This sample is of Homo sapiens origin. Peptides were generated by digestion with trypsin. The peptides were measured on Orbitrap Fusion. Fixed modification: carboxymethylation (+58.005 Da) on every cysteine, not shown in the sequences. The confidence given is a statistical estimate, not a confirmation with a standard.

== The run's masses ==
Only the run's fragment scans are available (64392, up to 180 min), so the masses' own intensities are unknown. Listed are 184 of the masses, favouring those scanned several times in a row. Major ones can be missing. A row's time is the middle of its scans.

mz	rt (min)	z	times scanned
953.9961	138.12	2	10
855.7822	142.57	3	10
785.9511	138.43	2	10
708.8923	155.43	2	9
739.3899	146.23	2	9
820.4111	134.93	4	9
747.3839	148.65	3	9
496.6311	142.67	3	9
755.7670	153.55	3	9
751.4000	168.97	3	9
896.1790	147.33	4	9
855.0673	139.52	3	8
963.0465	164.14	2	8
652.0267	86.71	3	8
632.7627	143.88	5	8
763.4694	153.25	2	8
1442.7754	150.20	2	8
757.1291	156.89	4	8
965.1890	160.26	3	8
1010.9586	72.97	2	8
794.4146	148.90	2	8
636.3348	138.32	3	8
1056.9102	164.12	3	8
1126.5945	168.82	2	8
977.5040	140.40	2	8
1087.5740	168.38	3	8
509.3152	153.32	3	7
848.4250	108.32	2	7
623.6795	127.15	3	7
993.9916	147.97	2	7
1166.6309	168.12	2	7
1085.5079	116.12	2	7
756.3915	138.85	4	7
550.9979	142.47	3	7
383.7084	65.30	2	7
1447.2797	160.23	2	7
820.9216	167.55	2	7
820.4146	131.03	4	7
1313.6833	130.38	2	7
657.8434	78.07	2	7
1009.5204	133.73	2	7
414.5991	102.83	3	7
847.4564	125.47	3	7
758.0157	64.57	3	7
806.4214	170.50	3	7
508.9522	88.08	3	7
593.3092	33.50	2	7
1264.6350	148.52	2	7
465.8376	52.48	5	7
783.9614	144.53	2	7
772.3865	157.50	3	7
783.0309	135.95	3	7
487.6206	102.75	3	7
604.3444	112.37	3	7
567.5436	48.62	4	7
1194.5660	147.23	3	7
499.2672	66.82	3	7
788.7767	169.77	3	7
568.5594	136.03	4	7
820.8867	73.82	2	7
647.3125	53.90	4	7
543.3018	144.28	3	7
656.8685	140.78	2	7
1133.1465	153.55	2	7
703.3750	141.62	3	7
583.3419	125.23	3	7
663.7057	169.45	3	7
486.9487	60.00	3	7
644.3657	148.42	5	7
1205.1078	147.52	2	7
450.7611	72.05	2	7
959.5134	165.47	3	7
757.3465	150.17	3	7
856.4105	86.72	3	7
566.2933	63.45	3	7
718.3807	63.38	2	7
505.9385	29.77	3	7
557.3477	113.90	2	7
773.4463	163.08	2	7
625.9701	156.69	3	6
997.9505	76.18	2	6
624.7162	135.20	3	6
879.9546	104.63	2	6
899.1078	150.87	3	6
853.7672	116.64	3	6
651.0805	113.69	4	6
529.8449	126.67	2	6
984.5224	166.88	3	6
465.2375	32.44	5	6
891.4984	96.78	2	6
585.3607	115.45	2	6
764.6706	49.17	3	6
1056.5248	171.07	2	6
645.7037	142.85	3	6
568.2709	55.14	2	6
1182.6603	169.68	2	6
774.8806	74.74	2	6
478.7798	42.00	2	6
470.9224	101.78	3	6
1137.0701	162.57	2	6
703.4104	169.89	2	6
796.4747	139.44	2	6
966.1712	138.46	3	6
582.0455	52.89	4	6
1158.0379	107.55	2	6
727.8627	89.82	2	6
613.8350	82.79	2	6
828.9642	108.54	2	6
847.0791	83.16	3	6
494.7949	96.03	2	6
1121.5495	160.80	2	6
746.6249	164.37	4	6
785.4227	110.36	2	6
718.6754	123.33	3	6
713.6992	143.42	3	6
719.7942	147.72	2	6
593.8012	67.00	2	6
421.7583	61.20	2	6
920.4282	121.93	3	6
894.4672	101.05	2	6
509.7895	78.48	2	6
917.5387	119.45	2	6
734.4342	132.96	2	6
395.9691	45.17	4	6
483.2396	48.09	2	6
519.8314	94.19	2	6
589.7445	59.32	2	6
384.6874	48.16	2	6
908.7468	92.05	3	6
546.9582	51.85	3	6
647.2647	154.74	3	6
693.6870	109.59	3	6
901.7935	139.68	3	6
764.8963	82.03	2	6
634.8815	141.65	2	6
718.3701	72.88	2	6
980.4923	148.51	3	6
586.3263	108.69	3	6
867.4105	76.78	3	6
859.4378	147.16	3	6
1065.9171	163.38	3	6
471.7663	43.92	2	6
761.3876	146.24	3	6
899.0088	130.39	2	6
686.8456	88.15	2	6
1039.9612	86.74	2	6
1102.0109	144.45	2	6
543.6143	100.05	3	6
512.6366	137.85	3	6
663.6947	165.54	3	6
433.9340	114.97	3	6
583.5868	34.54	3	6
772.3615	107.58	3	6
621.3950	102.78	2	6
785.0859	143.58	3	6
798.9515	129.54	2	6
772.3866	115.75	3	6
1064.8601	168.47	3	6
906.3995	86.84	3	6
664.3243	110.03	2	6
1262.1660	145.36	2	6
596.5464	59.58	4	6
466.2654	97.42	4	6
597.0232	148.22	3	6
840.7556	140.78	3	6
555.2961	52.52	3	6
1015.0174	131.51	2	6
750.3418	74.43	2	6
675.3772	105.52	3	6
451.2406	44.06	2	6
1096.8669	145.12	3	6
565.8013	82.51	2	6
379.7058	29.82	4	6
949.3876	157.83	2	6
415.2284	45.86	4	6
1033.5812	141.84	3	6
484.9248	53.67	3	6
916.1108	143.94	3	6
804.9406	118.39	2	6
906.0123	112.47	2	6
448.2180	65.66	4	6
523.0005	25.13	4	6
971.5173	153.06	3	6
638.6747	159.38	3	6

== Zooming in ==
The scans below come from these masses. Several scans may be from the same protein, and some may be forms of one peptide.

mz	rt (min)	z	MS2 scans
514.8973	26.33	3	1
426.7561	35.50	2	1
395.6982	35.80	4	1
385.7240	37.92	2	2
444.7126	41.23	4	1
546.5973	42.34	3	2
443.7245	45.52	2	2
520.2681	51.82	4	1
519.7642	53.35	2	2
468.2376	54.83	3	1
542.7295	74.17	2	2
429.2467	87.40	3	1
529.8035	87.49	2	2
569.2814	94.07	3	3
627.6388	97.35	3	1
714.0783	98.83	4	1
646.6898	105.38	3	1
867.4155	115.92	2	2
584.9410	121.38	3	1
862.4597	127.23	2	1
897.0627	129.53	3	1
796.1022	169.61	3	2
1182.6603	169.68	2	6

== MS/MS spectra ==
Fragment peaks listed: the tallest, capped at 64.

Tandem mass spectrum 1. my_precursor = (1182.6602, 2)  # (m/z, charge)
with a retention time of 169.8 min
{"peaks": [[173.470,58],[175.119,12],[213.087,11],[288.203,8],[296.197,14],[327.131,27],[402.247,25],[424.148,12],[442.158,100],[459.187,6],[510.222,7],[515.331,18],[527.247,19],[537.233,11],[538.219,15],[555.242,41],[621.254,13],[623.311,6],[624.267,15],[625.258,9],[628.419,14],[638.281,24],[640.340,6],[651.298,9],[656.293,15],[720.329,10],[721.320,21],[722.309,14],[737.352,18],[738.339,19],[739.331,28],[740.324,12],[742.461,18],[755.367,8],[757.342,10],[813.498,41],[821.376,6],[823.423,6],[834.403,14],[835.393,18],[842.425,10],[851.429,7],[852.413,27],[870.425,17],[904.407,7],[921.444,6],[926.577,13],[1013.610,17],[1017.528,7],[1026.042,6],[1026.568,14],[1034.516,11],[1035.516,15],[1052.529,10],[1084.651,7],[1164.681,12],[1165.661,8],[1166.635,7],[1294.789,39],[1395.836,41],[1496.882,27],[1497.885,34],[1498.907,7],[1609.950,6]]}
ID: LSLPDNDLTTLPASIANLINLR
Estimated confidence: near certain, 99%
What each peak is:
| m/z | ion |
|---|---|
| 442.158 | internal-PDND |
| 1395.836 | y13+ |
| 813.498 | y7+ |
| 555.242 | internal-PDNDL |
| 1294.789 | y12+ |
| 1497.885 | y14+ 13C |
| 1496.882 | y14+ |
| 327.131 | internal-PDN |
| 402.247 | y3+ |
| 738.339 | b7-NH3+ |
| 515.331 | y4+ |
| 742.461 | y6+ |
| 737.352 | b7-H2O+ |
| 1013.610 | y9+ |
| 656.293 | internal-PDNDLT |
| 296.197 | b3-H2O+ |
| 628.419 | y5+ |
| 926.577 | y8+ |
| 175.119 | y1+ |
| 1164.681 | y11-NH3+ |
| 1052.529 | b10-H2O+ |
| 755.367 | b7+ |
| 288.203 | y2+ |
| 1084.651 | y10+ |
| 851.429 | b8-NH3+ |
| 640.340 | b6+ |
| 1609.950 | y15+ |
| 623.311 | b6-NH3+ |

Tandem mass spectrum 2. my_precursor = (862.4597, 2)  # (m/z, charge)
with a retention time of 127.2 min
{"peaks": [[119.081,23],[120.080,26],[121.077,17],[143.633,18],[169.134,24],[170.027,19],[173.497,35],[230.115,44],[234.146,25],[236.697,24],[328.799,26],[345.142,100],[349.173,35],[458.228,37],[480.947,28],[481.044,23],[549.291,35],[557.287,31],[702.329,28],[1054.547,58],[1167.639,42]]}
ID: TQDIVLGTSFLSIN[Deamidated]SK
Estimated confidence: near certain, 99%
What each peak is:
| m/z | ion |
|---|---|
| 345.142 | b3+ |
| 1054.547 | y10+ |
| 230.115 | b2+ |
| 1167.639 | y11+ |
| 458.228 | b4+ |
| 549.291 | y5+ |
| 349.173 | y3+ |
| 120.080 | Imm-F |
| 234.146 | y2+ |

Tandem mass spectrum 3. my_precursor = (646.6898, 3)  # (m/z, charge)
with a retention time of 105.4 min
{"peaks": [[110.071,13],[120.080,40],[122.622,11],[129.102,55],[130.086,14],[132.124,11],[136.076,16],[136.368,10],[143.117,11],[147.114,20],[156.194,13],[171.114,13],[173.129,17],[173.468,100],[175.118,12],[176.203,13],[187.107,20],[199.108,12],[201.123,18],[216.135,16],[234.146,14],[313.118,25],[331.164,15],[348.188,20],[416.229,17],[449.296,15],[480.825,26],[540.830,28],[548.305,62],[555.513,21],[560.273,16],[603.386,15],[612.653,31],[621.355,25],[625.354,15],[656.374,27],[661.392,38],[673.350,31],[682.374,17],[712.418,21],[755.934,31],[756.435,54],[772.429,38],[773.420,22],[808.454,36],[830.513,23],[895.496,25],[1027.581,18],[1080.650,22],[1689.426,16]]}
ID: SKTQDIVLGTSFLSINSK
Estimated confidence: near certain, 99%
What each peak is:
| m/z | ion |
|---|---|
| 548.305 | y5+ |
| 129.102 | y1-H2O+ |
| 120.080 | Imm-F |
| 772.429 | b7+ |
| 661.392 | y6+ |
| 808.454 | y7+ |
| 673.350 | b6+ |
| 895.496 | y8+ |
| 147.114 | y1+ |
| 348.188 | y3+ |
| 560.273 | b5+ |
| 216.135 | b2+ |
| 331.164 | y3-NH3+ |
| 234.146 | y2+ |
| 130.086 | y1-NH3+ |
| 199.108 | b2-NH3+ |

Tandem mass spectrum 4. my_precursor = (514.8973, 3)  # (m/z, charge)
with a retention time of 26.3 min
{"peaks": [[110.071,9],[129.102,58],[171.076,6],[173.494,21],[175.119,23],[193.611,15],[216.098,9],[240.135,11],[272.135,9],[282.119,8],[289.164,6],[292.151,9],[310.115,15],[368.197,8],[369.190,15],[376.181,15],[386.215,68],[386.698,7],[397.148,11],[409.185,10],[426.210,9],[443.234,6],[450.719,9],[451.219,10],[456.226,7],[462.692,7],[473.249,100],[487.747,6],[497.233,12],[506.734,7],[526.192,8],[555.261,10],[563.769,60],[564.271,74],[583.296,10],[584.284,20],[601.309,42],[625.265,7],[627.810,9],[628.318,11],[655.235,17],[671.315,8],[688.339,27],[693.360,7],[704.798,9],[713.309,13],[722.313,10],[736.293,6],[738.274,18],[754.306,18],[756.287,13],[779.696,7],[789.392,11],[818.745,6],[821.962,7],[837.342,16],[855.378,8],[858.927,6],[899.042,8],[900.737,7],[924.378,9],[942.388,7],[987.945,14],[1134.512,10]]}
ID: VN[Deamidated]GHSEETSQSPNR
Estimated confidence: very likely, 95%
What each peak is:
| m/z | ion |
|---|---|
| 473.249 | y4+ |
| 386.215 | y3+ |
| 601.309 | y5+ |
| 688.339 | y6+ |
| 175.119 | y1+ |
| 584.284 | y5-NH3+ |
| 754.306 | b7+ |
| 837.342 | b8-H2O+ |
| 310.115 | internal-N[Deamidated]GH |
| 369.190 | y3-NH3+ |
| 193.611 | y3++ |
| 713.309 | y13-H2O++ |
| 789.392 | y7+ |
| 397.148 | internal-N[Deamidated]GHS |
| 1134.512 | y10+ |
| 722.313 | y13++ |
| 409.185 | b4+ |
| 583.296 | y5-H2O+ |
| 924.378 | b9-H2O+ |
| 292.151 | y5-H2O++ |
| 110.071 | Imm-H |
| 450.719 | y8-H2O++ |
| 216.098 | internal-SQ |
| 272.135 | y2-NH3+ |
| 671.315 | y6-NH3+ |
| 462.692 | b9-H2O++ |
| 456.226 | y4-NH3+ |
| 942.388 | b9+ |
| 625.265 | b6+ |
| 289.164 | y2+ |
| 736.293 | b7-H2O+ |

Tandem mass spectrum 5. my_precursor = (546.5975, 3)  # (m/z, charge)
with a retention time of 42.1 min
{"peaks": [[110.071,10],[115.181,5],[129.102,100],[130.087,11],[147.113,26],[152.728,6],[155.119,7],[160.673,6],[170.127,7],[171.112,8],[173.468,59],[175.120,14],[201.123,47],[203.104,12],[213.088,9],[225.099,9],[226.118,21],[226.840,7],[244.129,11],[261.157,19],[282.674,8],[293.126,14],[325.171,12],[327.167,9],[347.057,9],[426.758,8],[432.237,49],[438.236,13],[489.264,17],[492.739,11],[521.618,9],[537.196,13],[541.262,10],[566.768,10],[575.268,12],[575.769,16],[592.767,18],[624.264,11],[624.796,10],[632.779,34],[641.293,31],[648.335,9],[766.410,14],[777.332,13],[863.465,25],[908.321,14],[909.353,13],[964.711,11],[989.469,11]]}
ID: not identified

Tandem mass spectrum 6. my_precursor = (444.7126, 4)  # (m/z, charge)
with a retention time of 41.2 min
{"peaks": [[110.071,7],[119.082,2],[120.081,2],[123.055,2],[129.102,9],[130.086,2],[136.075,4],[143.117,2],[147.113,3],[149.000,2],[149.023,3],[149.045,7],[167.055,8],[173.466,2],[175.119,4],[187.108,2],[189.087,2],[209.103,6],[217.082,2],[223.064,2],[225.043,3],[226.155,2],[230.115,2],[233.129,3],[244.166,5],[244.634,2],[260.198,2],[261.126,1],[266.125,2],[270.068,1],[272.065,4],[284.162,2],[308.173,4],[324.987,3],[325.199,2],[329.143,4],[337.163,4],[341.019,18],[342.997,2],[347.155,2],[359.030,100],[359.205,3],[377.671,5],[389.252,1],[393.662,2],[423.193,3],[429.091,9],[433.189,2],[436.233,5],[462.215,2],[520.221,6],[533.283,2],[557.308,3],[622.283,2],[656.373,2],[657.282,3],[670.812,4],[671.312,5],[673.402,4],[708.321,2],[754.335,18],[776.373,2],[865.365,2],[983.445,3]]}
ID: VAHQPPYTQPHCSPR
Estimated confidence: near certain, 99%
What each peak is:
| m/z | ion |
|---|---|
| 754.335 | y6+ |
| 110.071 | Imm-H |
| 520.221 | y4+ |
| 436.233 | b4+ |
| 671.312 | y11++ 13C |
| 377.671 | y6++ |
| 337.163 | internal-AHQ |
| 136.075 | Imm-Y |
| 329.143 | y5++ |
| 670.812 | y11++ |
| 308.173 | b3+ |
| 175.119 | y1+ |
| 657.282 | y5+ |
| 983.445 | y8+ |
| 359.205 | y3+ |
| 143.117 | a2+ |
| 776.373 | b7-NH3+ |
| 533.283 | b5+ |
| 433.189 | y7-NH3++ |
| 622.283 | y10++ |
| 865.365 | y7-NH3+ |

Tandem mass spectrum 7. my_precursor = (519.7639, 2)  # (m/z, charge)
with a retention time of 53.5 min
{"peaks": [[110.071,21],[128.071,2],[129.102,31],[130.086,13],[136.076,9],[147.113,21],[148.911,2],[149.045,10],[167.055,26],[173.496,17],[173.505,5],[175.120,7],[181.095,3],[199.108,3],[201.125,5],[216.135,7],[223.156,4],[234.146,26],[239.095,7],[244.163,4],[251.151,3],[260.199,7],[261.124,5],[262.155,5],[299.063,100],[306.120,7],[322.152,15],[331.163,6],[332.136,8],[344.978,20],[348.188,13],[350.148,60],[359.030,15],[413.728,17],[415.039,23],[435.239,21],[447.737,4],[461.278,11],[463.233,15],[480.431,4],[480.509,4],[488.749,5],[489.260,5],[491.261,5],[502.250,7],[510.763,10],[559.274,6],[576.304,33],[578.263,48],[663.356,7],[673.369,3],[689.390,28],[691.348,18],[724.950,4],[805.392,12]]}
ID: [Gln->pyro-Glu]-QTHIDINSK
Estimated confidence: near certain, 99%
What each peak is:
| m/z | ion |
|---|---|
| 350.148 | b3+ |
| 578.263 | b5+ |
| 576.304 | y5+ |
| 129.102 | y1-H2O+ |
| 689.390 | y6+ |
| 234.146 | y2+ |
| 110.071 | Imm-H |
| 147.113 | y1+ |
| 435.239 | a4+ |
| 691.348 | b6+ |
| 413.728 | y7++ |
| 322.152 | a3+ |
| 463.233 | b4+ |
| 348.188 | y3+ |
| 130.086 | y1-NH3+ |
| 805.392 | b7+ |
| 461.278 | y4+ |
| 510.763 | p-H2O++ |
| 332.136 | b3-H2O+ |
| 216.135 | y2-H2O+ |
| 663.356 | a6+ |
| 331.163 | y3-NH3+ |
| 559.274 | y5-NH3+ |
| 223.156 | internal-HI-CO |
| 251.151 | internal-HI |

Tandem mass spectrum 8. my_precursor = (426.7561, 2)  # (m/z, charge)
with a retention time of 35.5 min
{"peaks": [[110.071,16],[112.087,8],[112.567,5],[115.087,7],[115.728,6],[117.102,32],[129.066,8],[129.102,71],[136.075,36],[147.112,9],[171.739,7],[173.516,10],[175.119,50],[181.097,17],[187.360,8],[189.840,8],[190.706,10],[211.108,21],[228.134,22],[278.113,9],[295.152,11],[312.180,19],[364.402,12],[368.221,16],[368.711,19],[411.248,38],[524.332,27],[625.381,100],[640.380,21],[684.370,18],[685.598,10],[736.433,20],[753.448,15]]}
ID: VQTIVHR
Estimated confidence: near certain, 99%
What each peak is:
| m/z | ion |
|---|---|
| 625.381 | y5+ |
| 175.119 | y1+ |
| 411.248 | y3+ |
| 524.332 | y4+ |
| 228.134 | b2+ |
| 211.108 | b2-NH3+ |
| 368.711 | y6-NH3++ |
| 312.180 | y2+ |
| 368.221 | y6-H2O++ |
| 110.071 | Imm-H |
| 753.448 | y6+ |
| 295.152 | y2-NH3+ |
| 112.087 | Imm-R-NH3 |

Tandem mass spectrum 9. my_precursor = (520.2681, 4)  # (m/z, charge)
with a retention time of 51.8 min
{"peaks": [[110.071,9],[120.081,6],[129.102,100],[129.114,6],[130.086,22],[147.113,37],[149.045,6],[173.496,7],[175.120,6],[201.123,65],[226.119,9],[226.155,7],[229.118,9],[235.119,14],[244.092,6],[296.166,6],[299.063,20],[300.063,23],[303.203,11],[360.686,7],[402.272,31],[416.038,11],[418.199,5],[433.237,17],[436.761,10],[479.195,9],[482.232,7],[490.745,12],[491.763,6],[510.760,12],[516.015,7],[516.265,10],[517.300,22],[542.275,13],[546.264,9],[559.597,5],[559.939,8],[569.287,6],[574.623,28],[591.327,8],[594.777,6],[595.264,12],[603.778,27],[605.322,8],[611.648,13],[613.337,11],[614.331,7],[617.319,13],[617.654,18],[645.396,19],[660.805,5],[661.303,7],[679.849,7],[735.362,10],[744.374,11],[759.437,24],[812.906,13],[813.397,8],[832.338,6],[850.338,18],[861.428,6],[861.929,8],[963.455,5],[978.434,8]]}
ID: DLKPHEDQQDINKDVGVK
Estimated confidence: near certain, 99%
What each peak is:
| m/z | ion |
|---|---|
| 129.102 | y1-H2O+ |
| 201.123 | a2+ |
| 147.113 | y1+ |
| 402.272 | y4+ |
| 574.623 | y15+++ |
| 603.778 | b10++ |
| 759.437 | y7+ |
| 130.086 | y1-NH3+ |
| 517.300 | y5+ |
| 645.396 | y6+ |
| 617.654 | y16+++ 13C |
| 235.119 | internal-PH |
| 617.319 | y16+++ |
| 812.906 | y14++ |
| 542.275 | y14+++ |
| 595.264 | b10-NH3++ |
| 744.374 | y13++ |
| 303.203 | y3+ |
| 613.337 | y11-H2O++ |
| 735.362 | y13-H2O++ |
| 436.761 | y8++ |
| 516.265 | p-NH3++++ 13C |
| 229.118 | b2+ |
| 546.264 | b9++ |
| 110.071 | Imm-H |
| 591.327 | b5+ |
| 861.929 | y15++ 13C |
| 360.686 | b6++ |
| 226.155 | internal-KP |
| 482.232 | b8++ |
| 679.849 | y12++ |
| 516.015 | p-NH3++++ |
| 244.092 | internal-DQ |
| 861.428 | y15++ |
| 594.777 | b10-H2O++ |
| 296.166 | b5++ |
| 559.597 | b14+++ |
| 963.455 | b8+ |
| 418.199 | b7++ |

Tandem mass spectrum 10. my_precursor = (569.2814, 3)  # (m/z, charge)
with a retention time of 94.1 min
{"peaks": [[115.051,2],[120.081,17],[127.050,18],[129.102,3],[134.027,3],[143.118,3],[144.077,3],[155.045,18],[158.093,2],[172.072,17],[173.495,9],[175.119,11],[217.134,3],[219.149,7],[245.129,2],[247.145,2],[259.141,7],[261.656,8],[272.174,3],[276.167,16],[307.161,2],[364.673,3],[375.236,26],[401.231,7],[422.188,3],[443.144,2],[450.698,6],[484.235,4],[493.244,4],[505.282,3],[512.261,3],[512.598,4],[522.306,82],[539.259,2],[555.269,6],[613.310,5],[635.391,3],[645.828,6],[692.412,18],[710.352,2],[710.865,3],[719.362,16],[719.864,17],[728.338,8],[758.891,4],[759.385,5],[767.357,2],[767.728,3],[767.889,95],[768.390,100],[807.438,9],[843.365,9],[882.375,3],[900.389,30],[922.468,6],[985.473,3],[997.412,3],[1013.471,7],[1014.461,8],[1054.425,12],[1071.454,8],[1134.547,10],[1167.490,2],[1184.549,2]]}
ID: GNPFRPDDDGIFVTR
Estimated confidence: near certain, 99%
What each peak is:
| m/z | ion |
|---|---|
| 768.390 | y13++ 13C |
| 767.889 | y13++ |
| 522.306 | y4+ |
| 375.236 | y3+ |
| 692.412 | y6+ |
| 155.045 | b2-NH3+ |
| 719.864 | y12++ 13C |
| 172.072 | b2+ |
| 120.081 | Imm-F |
| 719.362 | y12++ |
| 276.167 | y2+ |
| 1054.425 | b10-NH3+ |
| 175.119 | y1+ |
| 1134.547 | y10+ |
| 807.438 | y7+ |
| 728.338 | internal-PFRPDD |
| 1071.454 | b10+ |
| 261.656 | y4++ |
| 259.141 | y2-NH3+ |
| 219.149 | internal-FV-CO |
| 401.231 | internal-PFR |
| 645.828 | y11++ |
| 555.269 | b5-NH3+ |
| 922.468 | y8+ |
| 613.310 | internal-PFRPD |
| 758.891 | y13-H2O++ |
| 512.598 | y13+++ 13C |
| 635.391 | y5+ |
| 217.134 | internal-PF-CO |
| 997.412 | b9-NH3+ |
| 882.375 | b8-NH3+ |
| 505.282 | y4-NH3+ |
| 512.261 | y13+++ |
| 144.077 | a2+ |
| 443.144 | internal-PDDD |
| 247.145 | internal-FV |
| 245.129 | internal-PF |
| 710.352 | y12-H2O++ |
| 767.357 | b7-NH3+ |
| 158.093 | y1-NH3+ |

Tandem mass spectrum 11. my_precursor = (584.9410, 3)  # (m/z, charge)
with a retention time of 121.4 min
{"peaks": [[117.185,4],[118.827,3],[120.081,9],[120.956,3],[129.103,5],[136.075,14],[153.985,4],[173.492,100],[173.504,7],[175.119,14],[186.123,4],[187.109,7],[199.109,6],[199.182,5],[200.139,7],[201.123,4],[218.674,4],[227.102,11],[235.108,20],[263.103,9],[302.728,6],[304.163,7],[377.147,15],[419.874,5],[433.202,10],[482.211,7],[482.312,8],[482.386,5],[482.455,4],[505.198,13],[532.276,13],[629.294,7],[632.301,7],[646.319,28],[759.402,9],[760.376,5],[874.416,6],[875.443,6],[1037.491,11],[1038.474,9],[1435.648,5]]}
ID: DFNLPEYDLNVEER
Estimated confidence: near certain, 99%
What each peak is:
| m/z | ion |
|---|---|
| 646.319 | y5+ |
| 235.108 | a2+ |
| 377.147 | b3+ |
| 136.075 | Imm-Y |
| 175.119 | y1+ |
| 532.276 | y4+ |
| 1037.491 | y8+ |
| 227.102 | internal-PE |
| 433.202 | y3+ |
| 120.081 | Imm-F |
| 759.402 | y6+ |
| 263.103 | b2+ |
| 304.163 | y2+ |
| 629.294 | y5-NH3+ |
| 632.301 | y10++ |
| 199.109 | internal-PE-CO |
| 874.416 | y7+ |

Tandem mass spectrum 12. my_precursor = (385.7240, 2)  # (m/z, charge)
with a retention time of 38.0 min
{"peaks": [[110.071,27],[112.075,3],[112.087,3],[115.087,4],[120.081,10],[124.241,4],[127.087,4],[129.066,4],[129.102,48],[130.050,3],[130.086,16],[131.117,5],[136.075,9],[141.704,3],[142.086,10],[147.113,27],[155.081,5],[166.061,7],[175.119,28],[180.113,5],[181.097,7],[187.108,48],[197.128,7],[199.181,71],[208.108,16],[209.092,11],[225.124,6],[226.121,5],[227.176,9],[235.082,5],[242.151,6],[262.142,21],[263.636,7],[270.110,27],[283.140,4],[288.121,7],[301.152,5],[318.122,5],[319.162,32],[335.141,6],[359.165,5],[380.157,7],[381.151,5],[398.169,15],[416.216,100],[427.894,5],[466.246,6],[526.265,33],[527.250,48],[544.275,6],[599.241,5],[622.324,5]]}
ID: LLQPGDK
Estimated confidence: near certain, 98%
What each peak is:
| m/z | ion |
|---|---|
| 416.216 | y4+ |
| 199.181 | a2+ |
| 129.102 | y1-H2O+ |
| 527.250 | y5-NH3+ |
| 526.265 | y5-H2O+ |
| 319.162 | y3+ |
| 270.110 | internal-PGD |
| 147.113 | y1+ |
| 262.142 | y2+ |
| 130.086 | y1-NH3+ |
| 398.169 | internal-QPGD |
| 227.176 | b2+ |
| 263.636 | y5-H2O++ |
| 544.275 | y5+ |
| 242.151 | internal-LQ |
| 301.152 | y3-H2O+ |
| 155.081 | internal-PG |
| 226.121 | internal-QP |
| 283.140 | internal-QPG |
| 127.087 | internal-PG-CO |

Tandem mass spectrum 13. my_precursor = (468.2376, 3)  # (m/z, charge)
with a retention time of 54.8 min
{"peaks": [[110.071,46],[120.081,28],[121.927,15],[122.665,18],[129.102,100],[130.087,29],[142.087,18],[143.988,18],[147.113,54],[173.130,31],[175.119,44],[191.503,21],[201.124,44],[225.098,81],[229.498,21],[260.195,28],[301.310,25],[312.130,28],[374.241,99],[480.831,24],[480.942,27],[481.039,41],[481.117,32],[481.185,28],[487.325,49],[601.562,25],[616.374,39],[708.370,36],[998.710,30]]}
ID: SHSITNM[Oxidation]EIGGLK
Estimated confidence: near certain, 99%
What each peak is:
| m/z | ion |
|---|---|
| 129.102 | y1-H2O+ |
| 374.241 | y4+ |
| 225.098 | b2+ |
| 147.113 | y1+ |
| 487.325 | y5+ |
| 110.071 | Imm-H |
| 201.124 | internal-SI |
| 616.374 | y6+ |
| 173.130 | internal-SI-CO |
| 130.087 | y1-NH3+ |
| 260.195 | y2+ |
| 312.130 | b3+ |

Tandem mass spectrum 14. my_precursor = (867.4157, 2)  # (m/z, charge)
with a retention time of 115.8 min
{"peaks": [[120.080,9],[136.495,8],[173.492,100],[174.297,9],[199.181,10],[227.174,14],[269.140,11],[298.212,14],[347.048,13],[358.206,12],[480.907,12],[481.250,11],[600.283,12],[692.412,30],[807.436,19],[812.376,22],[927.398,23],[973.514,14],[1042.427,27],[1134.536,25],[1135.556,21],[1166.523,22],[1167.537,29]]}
ID: [Formyl]-GNPFRPDDDGIFVTR
Estimated confidence: long shot, 30%
What each peak is:
| m/z | ion |
|---|---|
| 692.412 | y6+ |
| 1042.427 | b9+ |
| 1134.536 | y10+ |
| 927.398 | b8+ |
| 812.376 | b7+ |
| 807.436 | y7+ |
| 600.283 | b5+ |
| 358.206 | y3-NH3+ |
| 120.080 | Imm-F |

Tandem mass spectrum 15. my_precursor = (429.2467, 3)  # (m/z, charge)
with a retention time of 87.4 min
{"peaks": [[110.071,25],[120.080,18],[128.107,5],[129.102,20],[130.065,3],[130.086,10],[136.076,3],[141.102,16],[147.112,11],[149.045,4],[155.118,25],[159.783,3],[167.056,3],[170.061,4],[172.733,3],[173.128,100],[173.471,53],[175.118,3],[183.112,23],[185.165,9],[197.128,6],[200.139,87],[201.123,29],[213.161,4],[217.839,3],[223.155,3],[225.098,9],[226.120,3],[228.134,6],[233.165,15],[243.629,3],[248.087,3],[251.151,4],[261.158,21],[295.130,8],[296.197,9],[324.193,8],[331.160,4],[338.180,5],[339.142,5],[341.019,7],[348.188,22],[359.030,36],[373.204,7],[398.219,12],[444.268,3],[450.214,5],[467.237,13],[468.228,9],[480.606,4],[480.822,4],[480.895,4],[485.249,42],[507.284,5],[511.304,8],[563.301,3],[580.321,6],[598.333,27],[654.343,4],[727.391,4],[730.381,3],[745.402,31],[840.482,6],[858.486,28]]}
ID: NITVLFLHSNK
Estimated confidence: near certain, 99%
What each peak is:
| m/z | ion |
|---|---|
| 173.128 | internal-TV-CO |
| 200.139 | a2+ |
| 485.249 | y4+ |
| 745.402 | y6+ |
| 201.123 | internal-TV |
| 858.486 | y7+ |
| 598.333 | y5+ |
| 110.071 | Imm-H |
| 183.112 | internal-TV-H2O |
| 348.188 | y3+ |
| 261.158 | y2+ |
| 129.102 | y1-H2O+ |
| 120.080 | Imm-F |
| 467.237 | y4-H2O+ |
| 398.219 | internal-FLH |
| 147.112 | y1+ |
| 130.086 | y1-NH3+ |
| 185.165 | internal-VL-CO |
| 225.098 | internal-HS |
| 511.304 | internal-LFLH |
| 373.204 | y6++ |
| 840.482 | y7-H2O+ |
| 228.134 | b2+ |
| 580.321 | y5-H2O+ |
| 338.180 | internal-LHS |
| 339.142 | internal-HSN |
| 251.151 | internal-LH |
| 213.161 | internal-VL |
| 727.391 | y6-H2O+ |
| 331.160 | y3-NH3+ |
| 223.155 | internal-LH-CO |

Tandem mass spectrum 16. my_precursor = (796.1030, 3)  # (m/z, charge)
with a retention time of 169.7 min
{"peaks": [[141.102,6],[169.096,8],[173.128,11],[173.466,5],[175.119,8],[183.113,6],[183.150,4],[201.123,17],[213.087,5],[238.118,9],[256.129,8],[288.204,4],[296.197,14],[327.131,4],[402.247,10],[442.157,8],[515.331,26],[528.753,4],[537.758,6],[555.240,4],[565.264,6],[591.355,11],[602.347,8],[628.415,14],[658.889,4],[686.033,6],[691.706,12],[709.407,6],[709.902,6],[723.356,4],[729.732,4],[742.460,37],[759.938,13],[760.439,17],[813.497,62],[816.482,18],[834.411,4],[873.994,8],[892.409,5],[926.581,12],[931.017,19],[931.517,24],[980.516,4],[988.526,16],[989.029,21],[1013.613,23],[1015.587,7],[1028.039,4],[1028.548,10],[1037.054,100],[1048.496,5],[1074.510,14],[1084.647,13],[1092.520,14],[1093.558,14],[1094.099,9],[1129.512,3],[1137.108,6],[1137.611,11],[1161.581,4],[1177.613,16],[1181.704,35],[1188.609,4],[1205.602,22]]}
ID: no reliable match

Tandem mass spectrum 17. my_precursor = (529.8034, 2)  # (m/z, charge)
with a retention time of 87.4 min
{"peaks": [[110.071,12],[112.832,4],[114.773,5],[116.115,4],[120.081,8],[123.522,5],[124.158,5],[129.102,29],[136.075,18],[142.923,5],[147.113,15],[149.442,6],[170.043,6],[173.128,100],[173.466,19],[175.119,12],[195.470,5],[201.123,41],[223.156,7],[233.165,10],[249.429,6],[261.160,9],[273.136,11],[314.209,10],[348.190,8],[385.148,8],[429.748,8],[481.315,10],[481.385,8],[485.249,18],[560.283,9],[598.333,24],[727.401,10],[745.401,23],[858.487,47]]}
Compared with scan 15, the neutral mass is about 227.13 Da lighter. The peaks in common include scan 15's y1+, y2+, y3+, y4+, y5+, y6+ and y7+.
ID: TVLFLHSNK
Estimated confidence: near certain, 99%
What each peak is:
| m/z | ion |
|---|---|
| 173.128 | a2+ |
| 858.487 | y7+ |
| 201.123 | b2+ |
| 129.102 | y1-H2O+ |
| 598.333 | y5+ |
| 745.401 | y6+ |
| 485.249 | y4+ |
| 147.113 | y1+ |
| 110.071 | Imm-H |
| 314.209 | b3+ |
| 261.160 | y2+ |
| 120.081 | Imm-F |
| 429.748 | y7++ |
| 348.190 | y3+ |

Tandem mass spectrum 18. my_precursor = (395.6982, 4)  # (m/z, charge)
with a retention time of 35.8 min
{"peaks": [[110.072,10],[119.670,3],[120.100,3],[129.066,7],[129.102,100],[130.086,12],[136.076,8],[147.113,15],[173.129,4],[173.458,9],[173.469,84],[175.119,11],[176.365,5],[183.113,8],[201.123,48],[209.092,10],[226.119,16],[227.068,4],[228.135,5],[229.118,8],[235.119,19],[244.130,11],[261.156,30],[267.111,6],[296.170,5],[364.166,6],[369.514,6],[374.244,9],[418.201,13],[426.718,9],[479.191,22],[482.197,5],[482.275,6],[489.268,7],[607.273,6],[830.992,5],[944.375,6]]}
Compared with scan 9, this peptide measures about 498.28 Da lighter. Shared peaks include that scan's b2+, b5++, b7++ and y1+. Moved by the same mass: scan 9's y7+ to 261.156 (y2+ here).
ID: DLKPHEDQQDINK
Estimated confidence: near certain, 99%
What each peak is:
| m/z | ion |
|---|---|
| 129.102 | y1-H2O+ |
| 201.123 | a2+ |
| 261.156 | y2+ |
| 479.191 | internal-PHED |
| 147.113 | y1+ |
| 418.201 | b7++ |
| 130.086 | y1-NH3+ |
| 244.130 | y2-NH3+ |
| 110.072 | Imm-H |
| 374.244 | y3+ |
| 229.118 | b2+ |
| 489.268 | y4+ |
| 296.170 | b5++ |

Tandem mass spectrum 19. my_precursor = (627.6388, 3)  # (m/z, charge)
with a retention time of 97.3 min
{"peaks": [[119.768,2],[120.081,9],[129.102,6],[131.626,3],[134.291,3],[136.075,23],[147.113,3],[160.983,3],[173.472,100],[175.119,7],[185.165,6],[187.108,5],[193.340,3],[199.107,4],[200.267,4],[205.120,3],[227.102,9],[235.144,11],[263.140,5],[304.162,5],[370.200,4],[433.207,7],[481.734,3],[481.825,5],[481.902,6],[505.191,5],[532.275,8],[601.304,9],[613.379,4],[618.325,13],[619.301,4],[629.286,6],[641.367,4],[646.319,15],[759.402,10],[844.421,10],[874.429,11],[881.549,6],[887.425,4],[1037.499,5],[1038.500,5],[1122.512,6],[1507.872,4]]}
Against scan 11, the neutral mass is about 128.09 Da heavier. Recurring here: that scan's y1+, y2+, y3+, y4+, y5+, y6+, y7+ and y8+.
ID: KDFNLPEYDLNVEER
Estimated confidence: near certain, 99%
What each peak is:
| m/z | ion |
|---|---|
| 136.075 | Imm-Y |
| 646.319 | y5+ |
| 618.325 | b5+ |
| 874.429 | y7+ |
| 759.402 | y6+ |
| 844.421 | b7+ |
| 601.304 | b5-NH3+ |
| 227.102 | b2-NH3+ |
| 120.081 | Imm-F |
| 532.275 | y4+ |
| 433.207 | y3+ |
| 175.119 | y1+ |
| 1122.512 | b9+ |
| 629.286 | y5-NH3+ |
| 304.162 | y2+ |
| 1038.500 | y8+ 13C |
| 505.191 | internal-PEYD |
| 1037.499 | y8+ |

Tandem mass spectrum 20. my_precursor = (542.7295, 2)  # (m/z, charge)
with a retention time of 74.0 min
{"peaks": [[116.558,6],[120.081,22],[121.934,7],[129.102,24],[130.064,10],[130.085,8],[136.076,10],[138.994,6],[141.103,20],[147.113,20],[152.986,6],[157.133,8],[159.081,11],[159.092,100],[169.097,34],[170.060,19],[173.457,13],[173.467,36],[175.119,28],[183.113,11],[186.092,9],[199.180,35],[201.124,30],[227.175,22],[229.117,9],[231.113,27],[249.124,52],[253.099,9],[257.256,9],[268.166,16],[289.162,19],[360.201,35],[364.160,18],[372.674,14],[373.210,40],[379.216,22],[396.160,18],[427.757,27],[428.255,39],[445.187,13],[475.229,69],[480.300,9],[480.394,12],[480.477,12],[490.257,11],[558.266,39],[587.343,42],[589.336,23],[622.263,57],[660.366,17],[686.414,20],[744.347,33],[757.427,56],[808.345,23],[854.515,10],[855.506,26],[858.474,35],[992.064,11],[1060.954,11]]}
ID: EFWM[Oxidation]DANR
Estimated confidence: near certain, 99%
What each peak is:
| m/z | ion |
|---|---|
| 159.092 | Imm-W |
| 475.229 | y4+ |
| 622.263 | y5+ |
| 249.124 | a2+ |
| 558.266 | y5-CH4SO+ |
| 360.201 | y3+ |
| 744.347 | y6-CH4SO+ |
| 175.119 | y1+ |
| 808.345 | y6+ |
| 120.081 | Imm-F |
| 289.162 | y2+ |
| 396.160 | y6-NH3++ |
| 445.187 | b3-H2O+ |

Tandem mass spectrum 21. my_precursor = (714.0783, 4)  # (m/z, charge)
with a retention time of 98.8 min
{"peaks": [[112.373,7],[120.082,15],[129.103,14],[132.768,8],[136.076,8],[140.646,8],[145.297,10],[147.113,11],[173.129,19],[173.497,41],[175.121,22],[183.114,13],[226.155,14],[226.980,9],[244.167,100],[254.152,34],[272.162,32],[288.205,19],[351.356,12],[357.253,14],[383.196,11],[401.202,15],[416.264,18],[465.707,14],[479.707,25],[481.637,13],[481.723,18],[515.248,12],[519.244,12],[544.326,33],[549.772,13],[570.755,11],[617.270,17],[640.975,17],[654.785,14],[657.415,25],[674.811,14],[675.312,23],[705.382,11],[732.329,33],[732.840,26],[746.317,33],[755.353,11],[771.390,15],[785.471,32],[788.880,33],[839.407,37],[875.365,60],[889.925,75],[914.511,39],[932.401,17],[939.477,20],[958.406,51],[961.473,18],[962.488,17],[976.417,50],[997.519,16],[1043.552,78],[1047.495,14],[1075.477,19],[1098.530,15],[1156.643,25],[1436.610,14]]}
ID: CLRGEEETVTTLDYSHCSLEQVPK
Estimated confidence: near certain, 99%
What each peak is:
| m/z | ion |
|---|---|
| 244.167 | y2+ |
| 889.925 | y15++ |
| 875.365 | b7+ |
| 958.406 | b8-H2O+ |
| 976.417 | b8+ |
| 839.407 | y14++ |
| 788.880 | y13++ |
| 746.317 | b6+ |
| 732.329 | y12++ |
| 479.707 | b8-H2O++ |
| 675.312 | y11++ 13C |
| 1075.477 | b9+ |
| 961.473 | y8+ |
| 617.270 | b5+ |
| 1098.530 | y9+ |
| 129.103 | y1-H2O+ |
| 674.811 | y11++ |
| 226.155 | y2-H2O+ |
| 549.772 | y9++ |
| 147.113 | y1+ |
| 136.076 | Imm-Y |

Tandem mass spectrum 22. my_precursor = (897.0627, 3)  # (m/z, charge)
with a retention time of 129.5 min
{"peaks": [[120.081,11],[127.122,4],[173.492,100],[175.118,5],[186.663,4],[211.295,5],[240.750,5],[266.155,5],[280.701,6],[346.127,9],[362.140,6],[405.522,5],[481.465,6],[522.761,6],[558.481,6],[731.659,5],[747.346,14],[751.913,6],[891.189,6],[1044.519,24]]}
ID: TEDVM[Oxidation]FISDNESFNPSLWEEQR
Estimated confidence: toss-up, 60%
What each peak is:
| m/z | ion |
|---|---|
| 1044.519 | y8+ |
| 747.346 | y5+ |
| 120.081 | Imm-F |
| 346.127 | b3+ |
| 522.761 | y8++ |
| 362.140 | internal-DVM[Oxidation] |
| 175.118 | y1+ |

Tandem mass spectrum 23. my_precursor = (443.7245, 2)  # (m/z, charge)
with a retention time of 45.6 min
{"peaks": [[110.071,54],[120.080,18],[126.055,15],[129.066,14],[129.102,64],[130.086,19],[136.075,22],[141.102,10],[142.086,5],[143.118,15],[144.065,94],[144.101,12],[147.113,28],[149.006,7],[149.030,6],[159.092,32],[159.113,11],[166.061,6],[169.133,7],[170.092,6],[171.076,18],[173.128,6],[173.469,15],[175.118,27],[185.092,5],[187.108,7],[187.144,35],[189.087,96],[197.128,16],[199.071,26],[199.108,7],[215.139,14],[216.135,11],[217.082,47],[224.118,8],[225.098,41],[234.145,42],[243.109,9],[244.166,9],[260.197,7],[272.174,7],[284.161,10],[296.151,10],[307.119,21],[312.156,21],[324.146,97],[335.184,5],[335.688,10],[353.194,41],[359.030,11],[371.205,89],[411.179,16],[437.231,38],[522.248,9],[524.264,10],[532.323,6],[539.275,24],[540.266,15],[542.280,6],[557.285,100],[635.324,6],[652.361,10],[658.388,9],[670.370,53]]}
ID: DTLWHSK
Estimated confidence: near certain, 99%
What each peak is:
| m/z | ion |
|---|---|
| 557.285 | y4+ |
| 324.146 | internal-WH |
| 189.087 | a2+ |
| 371.205 | y3+ |
| 129.102 | y1-H2O+ |
| 110.071 | Imm-H |
| 670.370 | y5+ |
| 217.082 | b2+ |
| 234.145 | y2+ |
| 353.194 | y3-H2O+ |
| 225.098 | internal-HS |
| 437.231 | internal-LWH |
| 187.144 | internal-TL-CO |
| 159.092 | Imm-W |
| 147.113 | y1+ |
| 199.071 | b2-H2O+ |
| 539.275 | y4-H2O+ |
| 312.156 | b3-H2O+ |
| 130.086 | y1-NH3+ |
| 197.128 | internal-TL-H2O |
| 411.179 | internal-WHS |
| 540.266 | y4-NH3+ |
| 215.139 | internal-TL |
| 216.135 | y2-H2O+ |
| 335.688 | y5++ |
| 296.151 | internal-WH-CO |
| 652.361 | y5-H2O+ |
| 524.264 | internal-LWHS |

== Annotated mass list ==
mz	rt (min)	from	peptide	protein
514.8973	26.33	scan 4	VN[Deamidated]GHSEETSQSPNR	ERBIN
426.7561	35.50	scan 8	VQTIVHR	ERBIN
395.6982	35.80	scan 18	DLKPHEDQQDINK	ERBIN
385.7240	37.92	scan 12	LLQPGDK	ERBIN (or a close relative)
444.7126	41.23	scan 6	VAHQPPYTQPHCSPR	ERBIN
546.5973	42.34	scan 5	unknown	-
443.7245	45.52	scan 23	DTLWHSK	ERBIN
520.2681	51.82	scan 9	DLKPHEDQQDINKDVGVK	ERBIN
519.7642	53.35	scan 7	[Gln->pyro-Glu]-QTHIDINSK	ERBIN
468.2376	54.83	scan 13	SHSITNM[Oxidation]EIGGLK	ERBIN
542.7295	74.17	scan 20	EFWM[Oxidation]DANR	ERBIN
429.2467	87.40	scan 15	NITVLFLHSNK	ERBIN
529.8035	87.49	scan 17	TVLFLHSNK	ERBIN
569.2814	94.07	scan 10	GNPFRPDDDGIFVTR	ERBIN
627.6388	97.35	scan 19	KDFNLPEYDLNVEER	ERBIN
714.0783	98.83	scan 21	CLRGEEETVTTLDYSHCSLEQVPK	ERBIN
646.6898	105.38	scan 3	SKTQDIVLGTSFLSINSK	ERBIN
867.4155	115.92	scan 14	[Formyl]-GNPFRPDDDGIFVTR (only a guess)	ERBIN, if the peptide is right
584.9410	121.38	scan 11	DFNLPEYDLNVEER	ERBIN
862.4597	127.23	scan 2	TQDIVLGTSFLSIN[Deamidated]SK	ERBIN
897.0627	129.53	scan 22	TEDVM[Oxidation]FISDNESFNPSLWEEQR (uncertain)	ERBIN, if the peptide is right
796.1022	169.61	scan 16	unknown	-
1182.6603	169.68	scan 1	LSLPDNDLTTLPASIANLINLR	ERBIN

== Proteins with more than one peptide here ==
- Scans 1, 2, 3, 4, 6, 7, 8, 9, 10, 11, 12, 13, 15, 17, 18, 19, 20, 21 and 23: 19 peptides of Erbin (ERBIN, Q96RT1). These scans cover residues 16-39, 74-95, 211-218, 346-356, 498-504, 517-534, 686-694, 726-740, 784-801, 822-835, 870-882, 989-995, 1298-1312, 1344-1358 and 1368-1374 of its 1412 residues. 1 of the peptides could also come from a close relative. Scans 14 and 22 may belong here too.